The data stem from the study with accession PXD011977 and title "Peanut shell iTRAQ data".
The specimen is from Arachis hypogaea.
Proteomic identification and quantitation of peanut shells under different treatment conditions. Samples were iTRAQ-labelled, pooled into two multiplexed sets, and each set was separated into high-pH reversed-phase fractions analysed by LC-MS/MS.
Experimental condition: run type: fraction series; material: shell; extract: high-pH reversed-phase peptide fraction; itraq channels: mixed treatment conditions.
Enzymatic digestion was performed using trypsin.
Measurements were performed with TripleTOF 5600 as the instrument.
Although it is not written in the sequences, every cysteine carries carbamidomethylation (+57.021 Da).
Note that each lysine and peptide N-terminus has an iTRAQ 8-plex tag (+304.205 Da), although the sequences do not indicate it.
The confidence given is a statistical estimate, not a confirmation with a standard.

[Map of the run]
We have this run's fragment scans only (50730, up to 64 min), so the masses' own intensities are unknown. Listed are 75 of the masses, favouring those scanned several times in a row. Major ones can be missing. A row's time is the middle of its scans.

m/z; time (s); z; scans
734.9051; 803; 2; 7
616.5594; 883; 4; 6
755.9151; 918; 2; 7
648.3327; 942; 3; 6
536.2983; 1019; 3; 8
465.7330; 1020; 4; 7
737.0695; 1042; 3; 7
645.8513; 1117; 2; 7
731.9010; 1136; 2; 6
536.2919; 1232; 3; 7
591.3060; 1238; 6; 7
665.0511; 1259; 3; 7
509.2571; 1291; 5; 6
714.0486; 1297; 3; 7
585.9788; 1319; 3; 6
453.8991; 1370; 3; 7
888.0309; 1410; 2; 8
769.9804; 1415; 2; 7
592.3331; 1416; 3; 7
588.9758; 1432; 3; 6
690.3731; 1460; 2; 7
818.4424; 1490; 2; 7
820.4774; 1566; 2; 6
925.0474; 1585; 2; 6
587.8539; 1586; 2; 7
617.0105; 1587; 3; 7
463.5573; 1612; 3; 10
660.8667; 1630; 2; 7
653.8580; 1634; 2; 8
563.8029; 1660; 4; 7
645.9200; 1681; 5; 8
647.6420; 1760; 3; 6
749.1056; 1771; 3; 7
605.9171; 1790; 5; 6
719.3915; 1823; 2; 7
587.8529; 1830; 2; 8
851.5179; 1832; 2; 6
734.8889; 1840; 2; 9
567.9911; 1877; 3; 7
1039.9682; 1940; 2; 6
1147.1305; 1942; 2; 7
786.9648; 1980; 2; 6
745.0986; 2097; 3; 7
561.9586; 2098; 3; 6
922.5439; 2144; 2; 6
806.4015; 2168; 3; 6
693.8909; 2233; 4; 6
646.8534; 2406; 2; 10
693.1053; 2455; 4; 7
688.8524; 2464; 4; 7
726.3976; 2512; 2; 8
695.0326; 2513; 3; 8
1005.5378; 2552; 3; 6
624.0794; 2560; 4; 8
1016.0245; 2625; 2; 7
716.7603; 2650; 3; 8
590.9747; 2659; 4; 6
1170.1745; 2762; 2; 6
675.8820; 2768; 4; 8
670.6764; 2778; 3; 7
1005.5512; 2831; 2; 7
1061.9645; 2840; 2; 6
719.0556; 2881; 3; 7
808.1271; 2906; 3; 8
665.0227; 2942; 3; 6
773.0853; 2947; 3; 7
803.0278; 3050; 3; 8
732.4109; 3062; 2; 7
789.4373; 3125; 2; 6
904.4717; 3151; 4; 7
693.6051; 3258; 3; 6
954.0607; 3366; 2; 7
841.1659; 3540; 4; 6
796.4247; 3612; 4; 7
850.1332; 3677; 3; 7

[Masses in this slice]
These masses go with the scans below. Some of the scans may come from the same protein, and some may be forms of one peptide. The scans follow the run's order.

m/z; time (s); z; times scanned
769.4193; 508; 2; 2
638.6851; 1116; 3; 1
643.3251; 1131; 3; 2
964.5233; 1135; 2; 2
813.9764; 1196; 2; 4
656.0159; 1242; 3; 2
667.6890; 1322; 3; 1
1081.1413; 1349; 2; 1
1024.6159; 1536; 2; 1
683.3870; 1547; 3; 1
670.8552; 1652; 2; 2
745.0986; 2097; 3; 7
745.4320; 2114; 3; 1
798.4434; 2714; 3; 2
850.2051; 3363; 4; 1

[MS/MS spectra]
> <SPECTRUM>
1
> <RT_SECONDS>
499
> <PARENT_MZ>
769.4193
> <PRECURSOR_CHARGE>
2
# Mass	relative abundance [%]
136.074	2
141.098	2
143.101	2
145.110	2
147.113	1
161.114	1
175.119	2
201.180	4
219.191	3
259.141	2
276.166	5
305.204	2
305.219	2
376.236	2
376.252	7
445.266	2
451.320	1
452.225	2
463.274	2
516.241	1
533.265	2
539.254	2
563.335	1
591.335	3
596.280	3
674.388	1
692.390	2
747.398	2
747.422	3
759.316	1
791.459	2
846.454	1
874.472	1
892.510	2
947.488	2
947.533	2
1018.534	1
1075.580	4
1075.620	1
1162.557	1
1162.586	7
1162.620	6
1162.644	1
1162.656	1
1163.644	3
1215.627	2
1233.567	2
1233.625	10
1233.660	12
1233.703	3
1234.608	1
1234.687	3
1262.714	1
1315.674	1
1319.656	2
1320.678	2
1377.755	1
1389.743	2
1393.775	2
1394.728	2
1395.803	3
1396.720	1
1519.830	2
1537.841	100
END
Likeliest peptide: ASGATVTIQETR - almost certain, 98%
From: K Homology domain-containing protein (Ahy_A06g027533, A0A445CP08)
Annotated peaks: y1 +R at 175.119, y2 +T at 276.166, y4 +QE at 533.265, y6 +TI at 747.398, y7 +V at 846.454, y8 +T at 947.533, y9 +A at 1018.534, y10 +G at 1075.580, y11 +S at 1162.620, b1 +A at 376.252, b2 +S at 463.274, b4 +GA at 591.335, b5 +T at 692.390, b6 +V at 791.459, b7 +T at 892.510, b10 +IQE at 1262.714, y2-NH3 at 259.141, y4-NH3 at 516.241, b2-H2O at 445.266, b5-H2O at 674.388, prec at 1537.841

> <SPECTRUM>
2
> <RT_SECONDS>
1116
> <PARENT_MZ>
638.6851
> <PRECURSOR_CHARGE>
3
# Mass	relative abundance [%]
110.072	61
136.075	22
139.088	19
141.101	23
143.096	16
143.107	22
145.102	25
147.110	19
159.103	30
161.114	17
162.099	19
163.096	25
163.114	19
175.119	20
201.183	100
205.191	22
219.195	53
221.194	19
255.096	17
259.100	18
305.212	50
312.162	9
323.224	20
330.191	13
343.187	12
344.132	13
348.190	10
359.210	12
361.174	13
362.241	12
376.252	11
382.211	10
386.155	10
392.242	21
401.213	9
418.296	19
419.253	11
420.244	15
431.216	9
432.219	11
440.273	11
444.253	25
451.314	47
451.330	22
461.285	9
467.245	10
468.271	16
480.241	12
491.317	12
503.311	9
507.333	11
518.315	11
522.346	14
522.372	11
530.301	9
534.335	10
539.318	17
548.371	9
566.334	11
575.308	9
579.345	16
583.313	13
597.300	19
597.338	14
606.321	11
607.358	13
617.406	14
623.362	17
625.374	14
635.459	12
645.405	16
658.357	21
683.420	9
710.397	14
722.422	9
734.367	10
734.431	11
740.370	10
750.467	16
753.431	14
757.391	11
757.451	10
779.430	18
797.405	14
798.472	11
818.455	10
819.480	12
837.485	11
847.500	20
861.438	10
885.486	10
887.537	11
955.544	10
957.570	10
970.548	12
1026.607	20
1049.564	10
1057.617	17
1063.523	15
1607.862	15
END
Likeliest peptide: none found

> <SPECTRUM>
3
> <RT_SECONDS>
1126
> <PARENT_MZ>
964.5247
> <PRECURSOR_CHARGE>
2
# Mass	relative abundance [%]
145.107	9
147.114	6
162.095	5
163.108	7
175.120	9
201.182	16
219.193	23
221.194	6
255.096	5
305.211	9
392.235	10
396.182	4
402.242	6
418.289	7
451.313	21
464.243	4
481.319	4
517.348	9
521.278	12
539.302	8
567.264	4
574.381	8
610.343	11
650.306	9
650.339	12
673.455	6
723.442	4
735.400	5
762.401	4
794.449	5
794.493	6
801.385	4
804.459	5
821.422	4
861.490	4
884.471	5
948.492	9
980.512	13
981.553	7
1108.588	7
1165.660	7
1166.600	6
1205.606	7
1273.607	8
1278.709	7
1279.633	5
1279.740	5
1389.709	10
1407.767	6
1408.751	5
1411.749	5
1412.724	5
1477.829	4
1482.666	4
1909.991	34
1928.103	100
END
Likeliest peptide: SEELGQGEAIAHNLR - almost certain, 99%
From: acetyl-CoA carboxytransferase (accA1, E6Y6R8)
Annotated peaks: y1 +R at 175.120, y3 +NL at 402.242, y4 +H at 539.302, y5 +A at 610.343, y7 +AI at 794.449, y9 +GE at 980.512, y10 +Q at 1108.588, y12 +LG at 1278.709, b2 +SE at 521.278, b3 +E at 650.339, b6 +LGQ at 948.492, b9 +GEA at 1205.606, b11 +IA at 1389.709, tag ion at 305.211

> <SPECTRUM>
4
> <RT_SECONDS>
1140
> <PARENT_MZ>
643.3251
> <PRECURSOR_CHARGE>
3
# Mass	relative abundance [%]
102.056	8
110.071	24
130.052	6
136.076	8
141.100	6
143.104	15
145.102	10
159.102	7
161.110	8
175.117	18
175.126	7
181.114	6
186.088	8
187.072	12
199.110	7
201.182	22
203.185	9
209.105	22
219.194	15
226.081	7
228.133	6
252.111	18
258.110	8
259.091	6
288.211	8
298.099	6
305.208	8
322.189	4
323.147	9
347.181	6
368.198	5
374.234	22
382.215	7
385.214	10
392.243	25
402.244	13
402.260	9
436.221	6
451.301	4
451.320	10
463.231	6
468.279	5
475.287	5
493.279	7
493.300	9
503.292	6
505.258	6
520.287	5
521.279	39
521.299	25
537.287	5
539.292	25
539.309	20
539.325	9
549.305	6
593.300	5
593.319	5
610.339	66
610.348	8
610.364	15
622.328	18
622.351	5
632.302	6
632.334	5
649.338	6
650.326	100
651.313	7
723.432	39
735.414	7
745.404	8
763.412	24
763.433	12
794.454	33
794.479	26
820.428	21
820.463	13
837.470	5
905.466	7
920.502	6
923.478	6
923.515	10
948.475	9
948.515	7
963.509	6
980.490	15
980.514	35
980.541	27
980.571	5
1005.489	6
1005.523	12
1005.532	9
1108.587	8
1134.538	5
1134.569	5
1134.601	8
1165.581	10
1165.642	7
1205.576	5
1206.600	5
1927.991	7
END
The same neutral mass as scan 3, at another charge and at about the same time. Recurring here: that scan's b3, y1, y3, y4, y5, y7, y9 and y10.
Likeliest peptide: SEELGQGEAIAHNLR - almost certain, 99%
From: acetyl-CoA carboxytransferase (accA1, E6Y6R8)
Annotated peaks: y1 +R at 175.117, y3 +NL at 402.244, y4 +H at 539.309, y5 +A at 610.339, y6 +I at 723.432, y7 +A at 794.454, y8 +E at 923.515, y9 +G at 980.514, y10 +Q at 1108.587, b1 +S at 392.243, b2 +E at 521.279, b3 +E at 650.326, b4 +L at 763.412, b5 +G at 820.428, b7 +QG at 1005.523, b8 +E at 1134.569, b9 +A at 1205.576, y3-NH3 at 385.214, y5-NH3 at 593.319, y9-NH3 at 963.509, b4-H2O at 745.404, a2 at 493.300, a3 at 622.328, a4 at 735.414, int. GQ at 186.088, int. GE at 187.072, int. NL at 228.133, int. GEA at 258.110, int. EE at 259.091, int. IAH at 322.189, int. AHN at 323.147, imm. E at 102.056, imm. H at 110.071

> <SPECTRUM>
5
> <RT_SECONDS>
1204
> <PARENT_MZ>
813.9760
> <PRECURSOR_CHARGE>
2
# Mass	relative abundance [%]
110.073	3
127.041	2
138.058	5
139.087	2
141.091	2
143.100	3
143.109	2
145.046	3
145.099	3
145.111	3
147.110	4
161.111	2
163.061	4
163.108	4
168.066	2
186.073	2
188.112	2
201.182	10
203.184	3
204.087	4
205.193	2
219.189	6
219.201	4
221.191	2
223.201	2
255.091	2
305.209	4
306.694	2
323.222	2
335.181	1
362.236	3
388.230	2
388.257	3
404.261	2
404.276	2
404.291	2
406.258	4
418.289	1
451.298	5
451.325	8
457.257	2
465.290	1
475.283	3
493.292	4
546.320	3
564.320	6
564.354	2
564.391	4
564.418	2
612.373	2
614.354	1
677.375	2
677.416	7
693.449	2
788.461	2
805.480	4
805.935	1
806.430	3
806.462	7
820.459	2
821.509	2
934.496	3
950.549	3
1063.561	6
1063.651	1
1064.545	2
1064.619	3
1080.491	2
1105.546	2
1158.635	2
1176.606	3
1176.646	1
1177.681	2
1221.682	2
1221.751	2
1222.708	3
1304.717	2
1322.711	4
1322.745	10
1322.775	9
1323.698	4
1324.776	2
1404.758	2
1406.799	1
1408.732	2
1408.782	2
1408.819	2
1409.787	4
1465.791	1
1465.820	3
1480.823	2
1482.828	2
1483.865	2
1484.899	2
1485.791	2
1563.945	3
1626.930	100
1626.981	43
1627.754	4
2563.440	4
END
Likeliest peptide: TSALEQELK - almost certain, 99%
From: acetyl-CoA carboxytransferase (accA1, E6Y6R8)
Annotated peaks: y1 +K at 451.325, y2 +L at 564.391, y3 +E at 693.449, y4 +Q at 821.509, y5 +E at 950.549, y6 +L at 1063.651, y8 +SA at 1221.682, b1 +T at 406.258, b2 +S at 493.292, b3 +A at 564.320, b4 +L at 677.416, b5 +E at 806.462, b7 +QE at 1063.561, b8 +L at 1176.646, b2-H2O at 475.283, b3-H2O at 546.320, b8-H2O at 1158.635, a2 at 465.290, prec-NH3++ at 805.480

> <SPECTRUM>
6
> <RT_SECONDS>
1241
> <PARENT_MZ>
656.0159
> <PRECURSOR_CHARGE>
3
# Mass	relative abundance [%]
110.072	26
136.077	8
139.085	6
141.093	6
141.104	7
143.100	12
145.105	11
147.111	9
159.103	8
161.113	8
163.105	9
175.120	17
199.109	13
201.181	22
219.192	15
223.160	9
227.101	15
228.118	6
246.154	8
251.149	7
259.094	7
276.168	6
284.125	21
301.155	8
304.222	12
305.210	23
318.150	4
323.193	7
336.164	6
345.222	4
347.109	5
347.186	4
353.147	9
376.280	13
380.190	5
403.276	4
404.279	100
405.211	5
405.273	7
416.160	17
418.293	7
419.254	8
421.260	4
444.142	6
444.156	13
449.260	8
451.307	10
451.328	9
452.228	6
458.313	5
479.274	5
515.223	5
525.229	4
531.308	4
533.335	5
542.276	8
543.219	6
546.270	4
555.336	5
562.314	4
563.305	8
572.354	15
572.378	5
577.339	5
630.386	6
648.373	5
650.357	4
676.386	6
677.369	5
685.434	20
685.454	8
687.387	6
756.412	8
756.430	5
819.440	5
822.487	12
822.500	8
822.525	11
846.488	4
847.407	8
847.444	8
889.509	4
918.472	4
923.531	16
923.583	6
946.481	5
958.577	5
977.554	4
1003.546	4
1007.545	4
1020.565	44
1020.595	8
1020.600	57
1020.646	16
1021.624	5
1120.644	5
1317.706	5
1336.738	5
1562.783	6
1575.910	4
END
Likeliest peptide: VPEGCVPTHLNLVAR - almost certain, 99%
From: Multiple inositol polyphosphate phosphatase 1 (Ahy_A10g047693, A0A445B383)
Annotated peaks: y1 +R at 175.120, y2 +A at 246.154, y3 +V at 345.222, y4 +L at 458.313, y5 +N at 572.354, y6 +L at 685.434, y7 +H at 822.500, y8 +T at 923.531, y9 +P at 1020.595, y12 +GCV at 1336.738, y14 +PE at 1562.783, b1 +V at 404.279, b3 +PE at 630.386, b4 +G at 687.387, b5 +C at 847.444, b6 +V at 946.481, y5-NH3 at 555.336, a1 at 376.280, prec-NH3+++ at 650.357, int. PEG at 284.125, int. PTH at 336.164, int. PEGC at 444.156, int. PEGCV at 543.219, imm. H at 110.072, tag ion at 305.210

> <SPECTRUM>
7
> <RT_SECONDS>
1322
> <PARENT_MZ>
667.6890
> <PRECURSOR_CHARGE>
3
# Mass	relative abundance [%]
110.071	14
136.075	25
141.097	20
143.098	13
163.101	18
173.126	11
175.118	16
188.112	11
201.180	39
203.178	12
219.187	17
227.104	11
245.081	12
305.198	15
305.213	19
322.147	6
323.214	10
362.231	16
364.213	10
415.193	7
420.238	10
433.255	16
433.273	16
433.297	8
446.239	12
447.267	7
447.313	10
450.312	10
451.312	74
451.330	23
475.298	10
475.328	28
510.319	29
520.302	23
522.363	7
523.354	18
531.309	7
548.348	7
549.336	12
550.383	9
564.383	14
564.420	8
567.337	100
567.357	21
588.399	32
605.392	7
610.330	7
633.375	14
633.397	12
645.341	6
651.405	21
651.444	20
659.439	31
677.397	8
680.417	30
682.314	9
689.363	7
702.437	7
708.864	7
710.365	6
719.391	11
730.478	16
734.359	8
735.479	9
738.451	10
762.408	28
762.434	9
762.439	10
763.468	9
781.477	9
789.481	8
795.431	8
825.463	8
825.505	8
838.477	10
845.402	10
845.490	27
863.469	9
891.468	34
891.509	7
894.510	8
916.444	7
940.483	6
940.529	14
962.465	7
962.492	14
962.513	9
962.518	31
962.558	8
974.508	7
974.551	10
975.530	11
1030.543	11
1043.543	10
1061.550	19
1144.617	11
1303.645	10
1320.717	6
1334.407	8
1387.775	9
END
Likeliest peptide: QSLEEAVDSSSLK - almost certain, 99%
From: acetyl-CoA carboxytransferase (accA1, E6Y6R8)
Annotated peaks: y1 +K at 451.312, y3 +SL at 651.444, y5 +SS at 825.505, y6 +D at 940.529, b1 +Q at 433.273, b2 +S at 520.302, b3 +L at 633.397, b4 +E at 762.434, b5 +E at 891.468, b6 +A at 962.513, a3 at 605.392, tag ion at 305.213

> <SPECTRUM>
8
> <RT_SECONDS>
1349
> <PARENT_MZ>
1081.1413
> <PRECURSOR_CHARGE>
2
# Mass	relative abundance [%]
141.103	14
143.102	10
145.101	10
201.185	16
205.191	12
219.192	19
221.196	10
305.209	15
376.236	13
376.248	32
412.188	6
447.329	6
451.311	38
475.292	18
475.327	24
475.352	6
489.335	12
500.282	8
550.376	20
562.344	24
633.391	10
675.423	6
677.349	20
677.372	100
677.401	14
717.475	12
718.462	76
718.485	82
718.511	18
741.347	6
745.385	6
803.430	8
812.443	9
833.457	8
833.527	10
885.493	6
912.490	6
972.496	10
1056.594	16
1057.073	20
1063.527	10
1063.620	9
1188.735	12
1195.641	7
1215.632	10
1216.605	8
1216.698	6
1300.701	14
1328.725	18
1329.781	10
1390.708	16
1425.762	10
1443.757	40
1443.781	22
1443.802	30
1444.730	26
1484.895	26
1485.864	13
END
Likeliest peptide: AVSDPQAELIDPAVK - almost certain, 99%
From: NAD-dependent epimerase/dehydratase domain-containing protein (Ahy_A03g016165, A0A445E2F1)
Annotated peaks: y1 +K at 451.311, y2 +V at 550.376, y4 +PA at 718.485, y8 at 1188.735, b1 +A at 376.248, b2 +V at 475.327, b3 +S at 562.344, b4 +D at 677.372, b9 at 1215.632, b10 +I at 1328.725, b11 +D at 1443.757, b11-H2O at 1425.762, a2 at 447.329, tag ion at 305.209

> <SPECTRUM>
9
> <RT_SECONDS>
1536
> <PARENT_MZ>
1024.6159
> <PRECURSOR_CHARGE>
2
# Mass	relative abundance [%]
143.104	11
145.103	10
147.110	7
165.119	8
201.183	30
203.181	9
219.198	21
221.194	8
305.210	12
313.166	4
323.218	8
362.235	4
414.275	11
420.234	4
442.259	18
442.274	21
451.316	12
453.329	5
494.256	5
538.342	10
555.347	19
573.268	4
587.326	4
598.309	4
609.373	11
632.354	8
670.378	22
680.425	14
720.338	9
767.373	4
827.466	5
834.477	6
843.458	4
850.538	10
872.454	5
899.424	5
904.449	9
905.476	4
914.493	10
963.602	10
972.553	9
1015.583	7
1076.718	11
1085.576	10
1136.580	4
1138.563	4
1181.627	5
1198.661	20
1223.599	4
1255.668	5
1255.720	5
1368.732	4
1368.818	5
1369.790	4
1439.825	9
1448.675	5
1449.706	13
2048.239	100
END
Likeliest peptide: HIDSNTLLGIAASK - almost certain, 99%
From: Strictosidine synthase conserved region domain-containing protein (Ahy_A03g013770, A0A445DW73)
Annotated peaks: y1 +K at 451.316, y2 +S at 538.342, y3 +A at 609.373, y4 +A at 680.425, y6 +GI at 850.538, y7 +L at 963.602, y8 +L at 1076.718, b1 +H at 442.274, b2 +I at 555.347, b3 +D at 670.378, b7 at 1085.576, b8 +L at 1198.661, b9 +G at 1255.668, b11 +IA at 1439.825, b8-NH3 at 1181.627, a1 at 414.275, prec-H2O++ at 1015.583, tag ion at 305.210

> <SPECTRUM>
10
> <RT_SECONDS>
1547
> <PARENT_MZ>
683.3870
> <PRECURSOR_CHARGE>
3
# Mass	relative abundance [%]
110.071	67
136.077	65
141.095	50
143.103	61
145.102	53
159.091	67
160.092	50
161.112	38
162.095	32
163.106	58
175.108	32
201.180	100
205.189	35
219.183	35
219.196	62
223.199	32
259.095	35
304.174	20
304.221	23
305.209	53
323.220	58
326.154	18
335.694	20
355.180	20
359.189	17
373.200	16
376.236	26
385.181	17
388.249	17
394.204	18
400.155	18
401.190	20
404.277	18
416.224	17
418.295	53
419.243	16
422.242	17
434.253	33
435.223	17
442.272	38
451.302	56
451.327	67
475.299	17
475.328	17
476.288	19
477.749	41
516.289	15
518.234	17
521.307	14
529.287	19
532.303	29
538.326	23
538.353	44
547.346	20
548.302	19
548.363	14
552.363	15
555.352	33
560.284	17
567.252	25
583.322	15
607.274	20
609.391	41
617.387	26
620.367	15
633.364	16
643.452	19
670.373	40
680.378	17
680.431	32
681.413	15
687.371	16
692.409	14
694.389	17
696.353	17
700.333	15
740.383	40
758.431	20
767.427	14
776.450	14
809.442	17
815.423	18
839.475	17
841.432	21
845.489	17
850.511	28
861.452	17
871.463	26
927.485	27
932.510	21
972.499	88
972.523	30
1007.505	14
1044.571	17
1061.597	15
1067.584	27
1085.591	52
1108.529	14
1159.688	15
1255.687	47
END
Same neutral mass as scan 9, in a different charge state and at about the same time. Recurring here: scan 9's b1, b2, b3, b7, b9, y1, y2 and y4.
Likeliest peptide: HIDSNTLLGIAASK - almost certain, 99%
From: Strictosidine synthase conserved region domain-containing protein (Ahy_A03g013770, A0A445DW73)
Annotated peaks: y1 +K at 451.327, y2 +S at 538.353, y3 +A at 609.391, y4 +A at 680.431, b1 +H at 442.272, b2 +I at 555.352, b3 +D at 670.373, b3++ at 335.694, b5 +SN at 871.463, b6 +T at 972.499, b7 +L at 1085.591, b9 +LG at 1255.687, y5-H2O++ at 388.249, y11-NH3++ at 681.413, b6-H2O++ at 477.749, b7-H2O at 1067.584, imm. H at 110.071

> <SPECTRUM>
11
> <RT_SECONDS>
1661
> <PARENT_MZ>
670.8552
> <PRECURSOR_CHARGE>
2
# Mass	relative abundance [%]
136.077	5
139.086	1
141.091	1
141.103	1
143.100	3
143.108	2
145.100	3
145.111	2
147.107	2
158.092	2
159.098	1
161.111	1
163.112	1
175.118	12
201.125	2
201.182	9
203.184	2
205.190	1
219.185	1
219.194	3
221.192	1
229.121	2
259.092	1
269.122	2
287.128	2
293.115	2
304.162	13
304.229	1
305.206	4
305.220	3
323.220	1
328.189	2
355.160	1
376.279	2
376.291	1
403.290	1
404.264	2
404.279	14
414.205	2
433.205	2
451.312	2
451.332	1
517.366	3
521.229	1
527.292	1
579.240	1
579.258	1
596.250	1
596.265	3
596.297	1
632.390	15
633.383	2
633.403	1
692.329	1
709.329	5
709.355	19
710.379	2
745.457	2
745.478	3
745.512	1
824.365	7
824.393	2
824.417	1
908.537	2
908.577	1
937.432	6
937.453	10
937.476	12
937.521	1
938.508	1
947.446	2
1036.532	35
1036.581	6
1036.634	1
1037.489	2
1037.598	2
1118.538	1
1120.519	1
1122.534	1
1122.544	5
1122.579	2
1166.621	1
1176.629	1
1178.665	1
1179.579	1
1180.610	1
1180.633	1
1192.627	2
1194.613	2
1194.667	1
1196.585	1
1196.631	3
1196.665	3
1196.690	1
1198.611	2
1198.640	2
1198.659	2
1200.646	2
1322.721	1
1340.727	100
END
Likeliest peptide: VLDIYEER - almost certain, 99%
From: glutathione transferase (Ahy_B07g088526, A0A444YEQ7)
Annotated peaks: y1 +R at 175.118, y2 +E at 304.162, y3 +E at 433.205, y4 +Y at 596.265, y5 +I at 709.355, y6 +D at 824.365, y7 +L at 937.453, b1 +V at 404.279, b2 +L at 517.366, b3 +D at 632.390, b4 +I at 745.478, b5 +Y at 908.537, b6 +E at 1037.598, b7 +E at 1166.621, y1-NH3 at 158.092, y4-NH3 at 579.240, y5-NH3 at 692.329, a1 at 376.291, prec at 1340.727, imm. Y at 136.077

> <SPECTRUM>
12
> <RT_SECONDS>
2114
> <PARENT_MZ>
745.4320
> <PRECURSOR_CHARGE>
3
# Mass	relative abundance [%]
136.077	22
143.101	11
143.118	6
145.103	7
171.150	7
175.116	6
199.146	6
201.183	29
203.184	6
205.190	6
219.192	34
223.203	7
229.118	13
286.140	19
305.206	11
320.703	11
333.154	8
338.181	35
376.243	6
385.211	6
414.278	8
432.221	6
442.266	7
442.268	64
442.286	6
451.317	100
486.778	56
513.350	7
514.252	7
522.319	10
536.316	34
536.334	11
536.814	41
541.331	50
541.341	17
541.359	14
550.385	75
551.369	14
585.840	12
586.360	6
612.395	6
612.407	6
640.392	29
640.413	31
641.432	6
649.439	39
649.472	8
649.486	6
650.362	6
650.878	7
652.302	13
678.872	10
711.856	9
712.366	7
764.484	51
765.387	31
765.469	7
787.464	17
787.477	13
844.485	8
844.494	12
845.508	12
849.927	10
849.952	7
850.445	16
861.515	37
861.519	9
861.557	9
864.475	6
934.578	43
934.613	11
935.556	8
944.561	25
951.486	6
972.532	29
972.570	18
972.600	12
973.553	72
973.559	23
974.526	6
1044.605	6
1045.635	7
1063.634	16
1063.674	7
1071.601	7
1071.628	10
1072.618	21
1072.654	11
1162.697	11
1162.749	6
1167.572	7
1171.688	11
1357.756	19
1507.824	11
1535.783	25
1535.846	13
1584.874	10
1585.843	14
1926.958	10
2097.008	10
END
Likeliest peptide: HVVFGQVVEGLDVVK via the M+1 peak - highly likely, 90%
From: Peptidyl-prolyl cis-trans isomerase (CYC, G9HPX8)
Annotated peaks: y1 +K at 451.317, y2 +V at 550.385, y4 +DV at 764.484, y6 +GL at 934.578, y7 +E at 1063.634, y8 +V at 1162.697, b1 +H at 442.268, b2 +V at 541.341, b3 +V at 640.413, b3++ at 320.703, b4 +F at 787.477, b5 +G at 844.494, b6 +Q at 972.570, b6++ at 486.778, b7 +V at 1071.628, b7++ at 536.316, b8++ +V at 585.840, b9++ +E at 650.362, b10++ +G at 678.872, b12 +LD at 1584.874, y7-H2O at 1045.635, a1 at 414.278, a2 at 513.350, a3 at 612.407, a6 at 944.561, int. VEG at 286.140, int. FGQ at 333.154, int. VFGQ at 432.221, b7++ M+1 at 536.814

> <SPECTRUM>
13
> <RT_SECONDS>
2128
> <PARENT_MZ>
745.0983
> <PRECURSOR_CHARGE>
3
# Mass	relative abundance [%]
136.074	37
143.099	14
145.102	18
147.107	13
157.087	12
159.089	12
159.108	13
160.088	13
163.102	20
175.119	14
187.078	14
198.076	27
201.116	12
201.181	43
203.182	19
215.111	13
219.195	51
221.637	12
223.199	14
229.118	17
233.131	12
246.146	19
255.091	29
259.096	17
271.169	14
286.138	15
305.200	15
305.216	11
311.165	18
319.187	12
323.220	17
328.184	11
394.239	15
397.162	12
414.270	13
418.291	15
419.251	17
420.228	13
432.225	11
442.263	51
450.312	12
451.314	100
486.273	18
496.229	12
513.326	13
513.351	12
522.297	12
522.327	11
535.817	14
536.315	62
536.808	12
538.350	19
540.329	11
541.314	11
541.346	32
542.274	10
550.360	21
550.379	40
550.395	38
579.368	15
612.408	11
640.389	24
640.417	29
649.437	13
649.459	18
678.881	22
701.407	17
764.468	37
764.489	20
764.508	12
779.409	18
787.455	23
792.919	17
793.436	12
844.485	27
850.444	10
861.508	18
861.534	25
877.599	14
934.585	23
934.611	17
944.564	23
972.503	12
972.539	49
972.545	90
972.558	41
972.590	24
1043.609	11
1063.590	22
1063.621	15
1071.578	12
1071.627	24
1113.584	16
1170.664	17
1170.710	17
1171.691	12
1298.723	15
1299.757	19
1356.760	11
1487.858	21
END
Likeliest peptide: HVVFGQVVEGLDVVK - almost certain, 99%
From: Peptidyl-prolyl cis-trans isomerase (CYC, G9HPX8)
Annotated peaks: y1 +K at 451.314, y2 +V at 550.379, y3 +V at 649.459, y4 +D at 764.489, y6 +GL at 934.585, y7 +E at 1063.621, b1 +H at 442.263, b1++ at 221.637, b2 +V at 541.346, b2++ at 271.169, b3 +V at 640.417, b4++ +F at 394.239, b5 +G at 844.485, b6 +Q at 972.558, b7 +V at 1071.627, b7++ at 536.315, b8 +V at 1170.710, b9 +E at 1299.757, b10 +G at 1356.760, b10++ at 678.881, a1 at 414.270, a2 at 513.351, a3 at 612.408, a6 at 944.564, int. VEG at 286.138, int. VVE at 328.184, int. VFGQ at 432.225

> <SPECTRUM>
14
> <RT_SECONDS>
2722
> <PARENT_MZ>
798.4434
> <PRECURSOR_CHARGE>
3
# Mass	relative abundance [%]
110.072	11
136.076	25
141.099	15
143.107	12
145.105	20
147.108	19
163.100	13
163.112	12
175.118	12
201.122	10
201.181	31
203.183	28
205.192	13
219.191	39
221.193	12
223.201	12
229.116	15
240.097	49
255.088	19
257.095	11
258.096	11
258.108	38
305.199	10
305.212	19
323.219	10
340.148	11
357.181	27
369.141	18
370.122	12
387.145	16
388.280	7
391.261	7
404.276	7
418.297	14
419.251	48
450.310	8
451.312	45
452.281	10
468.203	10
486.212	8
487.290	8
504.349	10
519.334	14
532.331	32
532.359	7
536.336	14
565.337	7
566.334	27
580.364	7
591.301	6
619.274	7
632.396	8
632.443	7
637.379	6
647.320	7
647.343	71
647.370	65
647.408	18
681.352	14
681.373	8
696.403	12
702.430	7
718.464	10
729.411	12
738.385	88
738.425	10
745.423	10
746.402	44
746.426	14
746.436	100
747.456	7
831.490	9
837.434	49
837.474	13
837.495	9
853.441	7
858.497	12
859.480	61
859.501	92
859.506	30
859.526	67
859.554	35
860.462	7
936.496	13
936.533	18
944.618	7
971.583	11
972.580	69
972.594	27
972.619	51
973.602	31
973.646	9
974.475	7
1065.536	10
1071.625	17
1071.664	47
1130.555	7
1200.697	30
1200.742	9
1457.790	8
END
Likeliest peptide: NIDVLLVEQEVVGDDK - almost certain, 99%
From: ABC transporter domain-containing protein (Ahy_B01g054655, A0A445AU38)
Annotated peaks: y1 +K at 451.312, y2 +D at 566.334, y3 +D at 681.373, y4 +G at 738.385, y5 +V at 837.474, y6 +V at 936.533, b1 +N at 419.251, b2 +I at 532.331, b3 +D at 647.370, b4 +V at 746.436, b5 +L at 859.526, b6 +L at 972.594, b7 +V at 1071.664, b8 +E at 1200.697, b10 +QE at 1457.790, b4-NH3 at 729.411, a1 at 391.261, a2 at 504.349, int. EQE at 387.145, int. VEQE at 486.212, tag ion at 305.212, b6 M+1 at 973.602

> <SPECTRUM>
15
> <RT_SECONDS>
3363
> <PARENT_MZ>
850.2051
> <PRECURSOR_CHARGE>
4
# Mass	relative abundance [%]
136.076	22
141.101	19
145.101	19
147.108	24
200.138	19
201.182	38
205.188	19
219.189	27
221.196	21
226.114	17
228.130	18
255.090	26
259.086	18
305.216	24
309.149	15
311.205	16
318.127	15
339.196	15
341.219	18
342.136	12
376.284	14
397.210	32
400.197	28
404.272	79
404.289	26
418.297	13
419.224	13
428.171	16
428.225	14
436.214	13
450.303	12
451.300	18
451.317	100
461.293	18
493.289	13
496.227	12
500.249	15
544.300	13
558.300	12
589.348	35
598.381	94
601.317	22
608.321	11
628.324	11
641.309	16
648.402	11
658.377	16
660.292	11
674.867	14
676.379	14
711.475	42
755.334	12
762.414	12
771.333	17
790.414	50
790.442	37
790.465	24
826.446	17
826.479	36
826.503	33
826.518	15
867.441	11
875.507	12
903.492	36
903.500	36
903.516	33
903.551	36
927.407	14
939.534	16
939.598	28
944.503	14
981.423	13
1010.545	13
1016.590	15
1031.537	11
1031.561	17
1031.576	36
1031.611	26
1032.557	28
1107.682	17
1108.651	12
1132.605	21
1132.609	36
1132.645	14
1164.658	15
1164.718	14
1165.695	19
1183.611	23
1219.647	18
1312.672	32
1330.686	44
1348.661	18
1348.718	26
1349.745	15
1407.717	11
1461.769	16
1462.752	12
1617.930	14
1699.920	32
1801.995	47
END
Likeliest peptide: VGQSNLQTSELLNIGDMEGPALDLFK - almost certain, 99%
From: Signal recognition particle subunit SRP68 (Ahy_B08g089044, A0A444XXH6)
Annotated peaks: y1 +K at 451.317, y2 +F at 598.381, y3 +L at 711.475, y4 +D at 826.503, y5 +L at 939.598, y7 +PA at 1107.682, b1 +V at 404.289, b5 at 790.442, b6 +L at 903.516, b7 +Q at 1031.576, b8 +T at 1132.609, b9 +S at 1219.647, b10 +E at 1348.718, b11 +L at 1461.769, b14 +LNI at 1801.995, y5-H2O++ at 461.293, y12-NH3++ at 790.414, y14-H2O++ at 903.492, b4-H2O at 658.377, b10-H2O at 1330.686, a1 at 376.284, int. TSE at 318.127, int. LLN at 341.219, int. PALD at 397.210

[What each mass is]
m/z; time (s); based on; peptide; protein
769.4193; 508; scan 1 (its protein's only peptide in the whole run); ASGATVTIQETR; K Homology domain-containing protein (A0A445CP08) (rests on one peptide)
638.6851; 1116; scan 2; unknown; -
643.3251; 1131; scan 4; SEELGQGEAIAHNLR; accA1
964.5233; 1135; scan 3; SEELGQGEAIAHNLR; accA1
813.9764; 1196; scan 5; TSALEQELK; accA1
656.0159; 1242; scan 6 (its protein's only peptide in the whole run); VPEGCVPTHLNLVAR; Multiple inositol polyphosphate phosphatase 1 (A0A445B383) (rests on one peptide)
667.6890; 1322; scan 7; QSLEEAVDSSSLK; accA1
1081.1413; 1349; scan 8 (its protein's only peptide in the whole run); AVSDPQAELIDPAVK; NAD-dependent epimerase/dehydratase domain-containing protein (A0A445E2F1) (rests on one peptide)
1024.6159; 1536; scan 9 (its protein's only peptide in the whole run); HIDSNTLLGIAASK; Strictosidine synthase conserved region domain-containing protein (A0A445DW73) (rests on one peptide)
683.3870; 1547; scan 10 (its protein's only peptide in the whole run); HIDSNTLLGIAASK; Strictosidine synthase conserved region domain-containing protein (A0A445DW73) (rests on one peptide)
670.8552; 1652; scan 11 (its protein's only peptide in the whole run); VLDIYEER; glutathione transferase (A0A444YEQ7) (rests on one peptide)
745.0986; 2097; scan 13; HVVFGQVVEGLDVVK; CYC
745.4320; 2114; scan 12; HVVFGQVVEGLDVVK via the M+1 peak; CYC
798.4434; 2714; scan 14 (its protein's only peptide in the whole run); NIDVLLVEQEVVGDDK; ABC transporter domain-containing protein (A0A445AU38) (rests on one peptide)
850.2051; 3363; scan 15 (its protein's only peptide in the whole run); VGQSNLQTSELLNIGDMEGPALDLFK; Signal recognition particle subunit SRP68 (A0A444XXH6) (rests on one peptide)

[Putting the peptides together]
- Scans 3, 4, 5 and 7: 3 peptides of acetyl-CoA carboxytransferase (accA1, E6Y6R8). These scans cover residues 256-270, 554-562 and 704-716 of its 753 residues.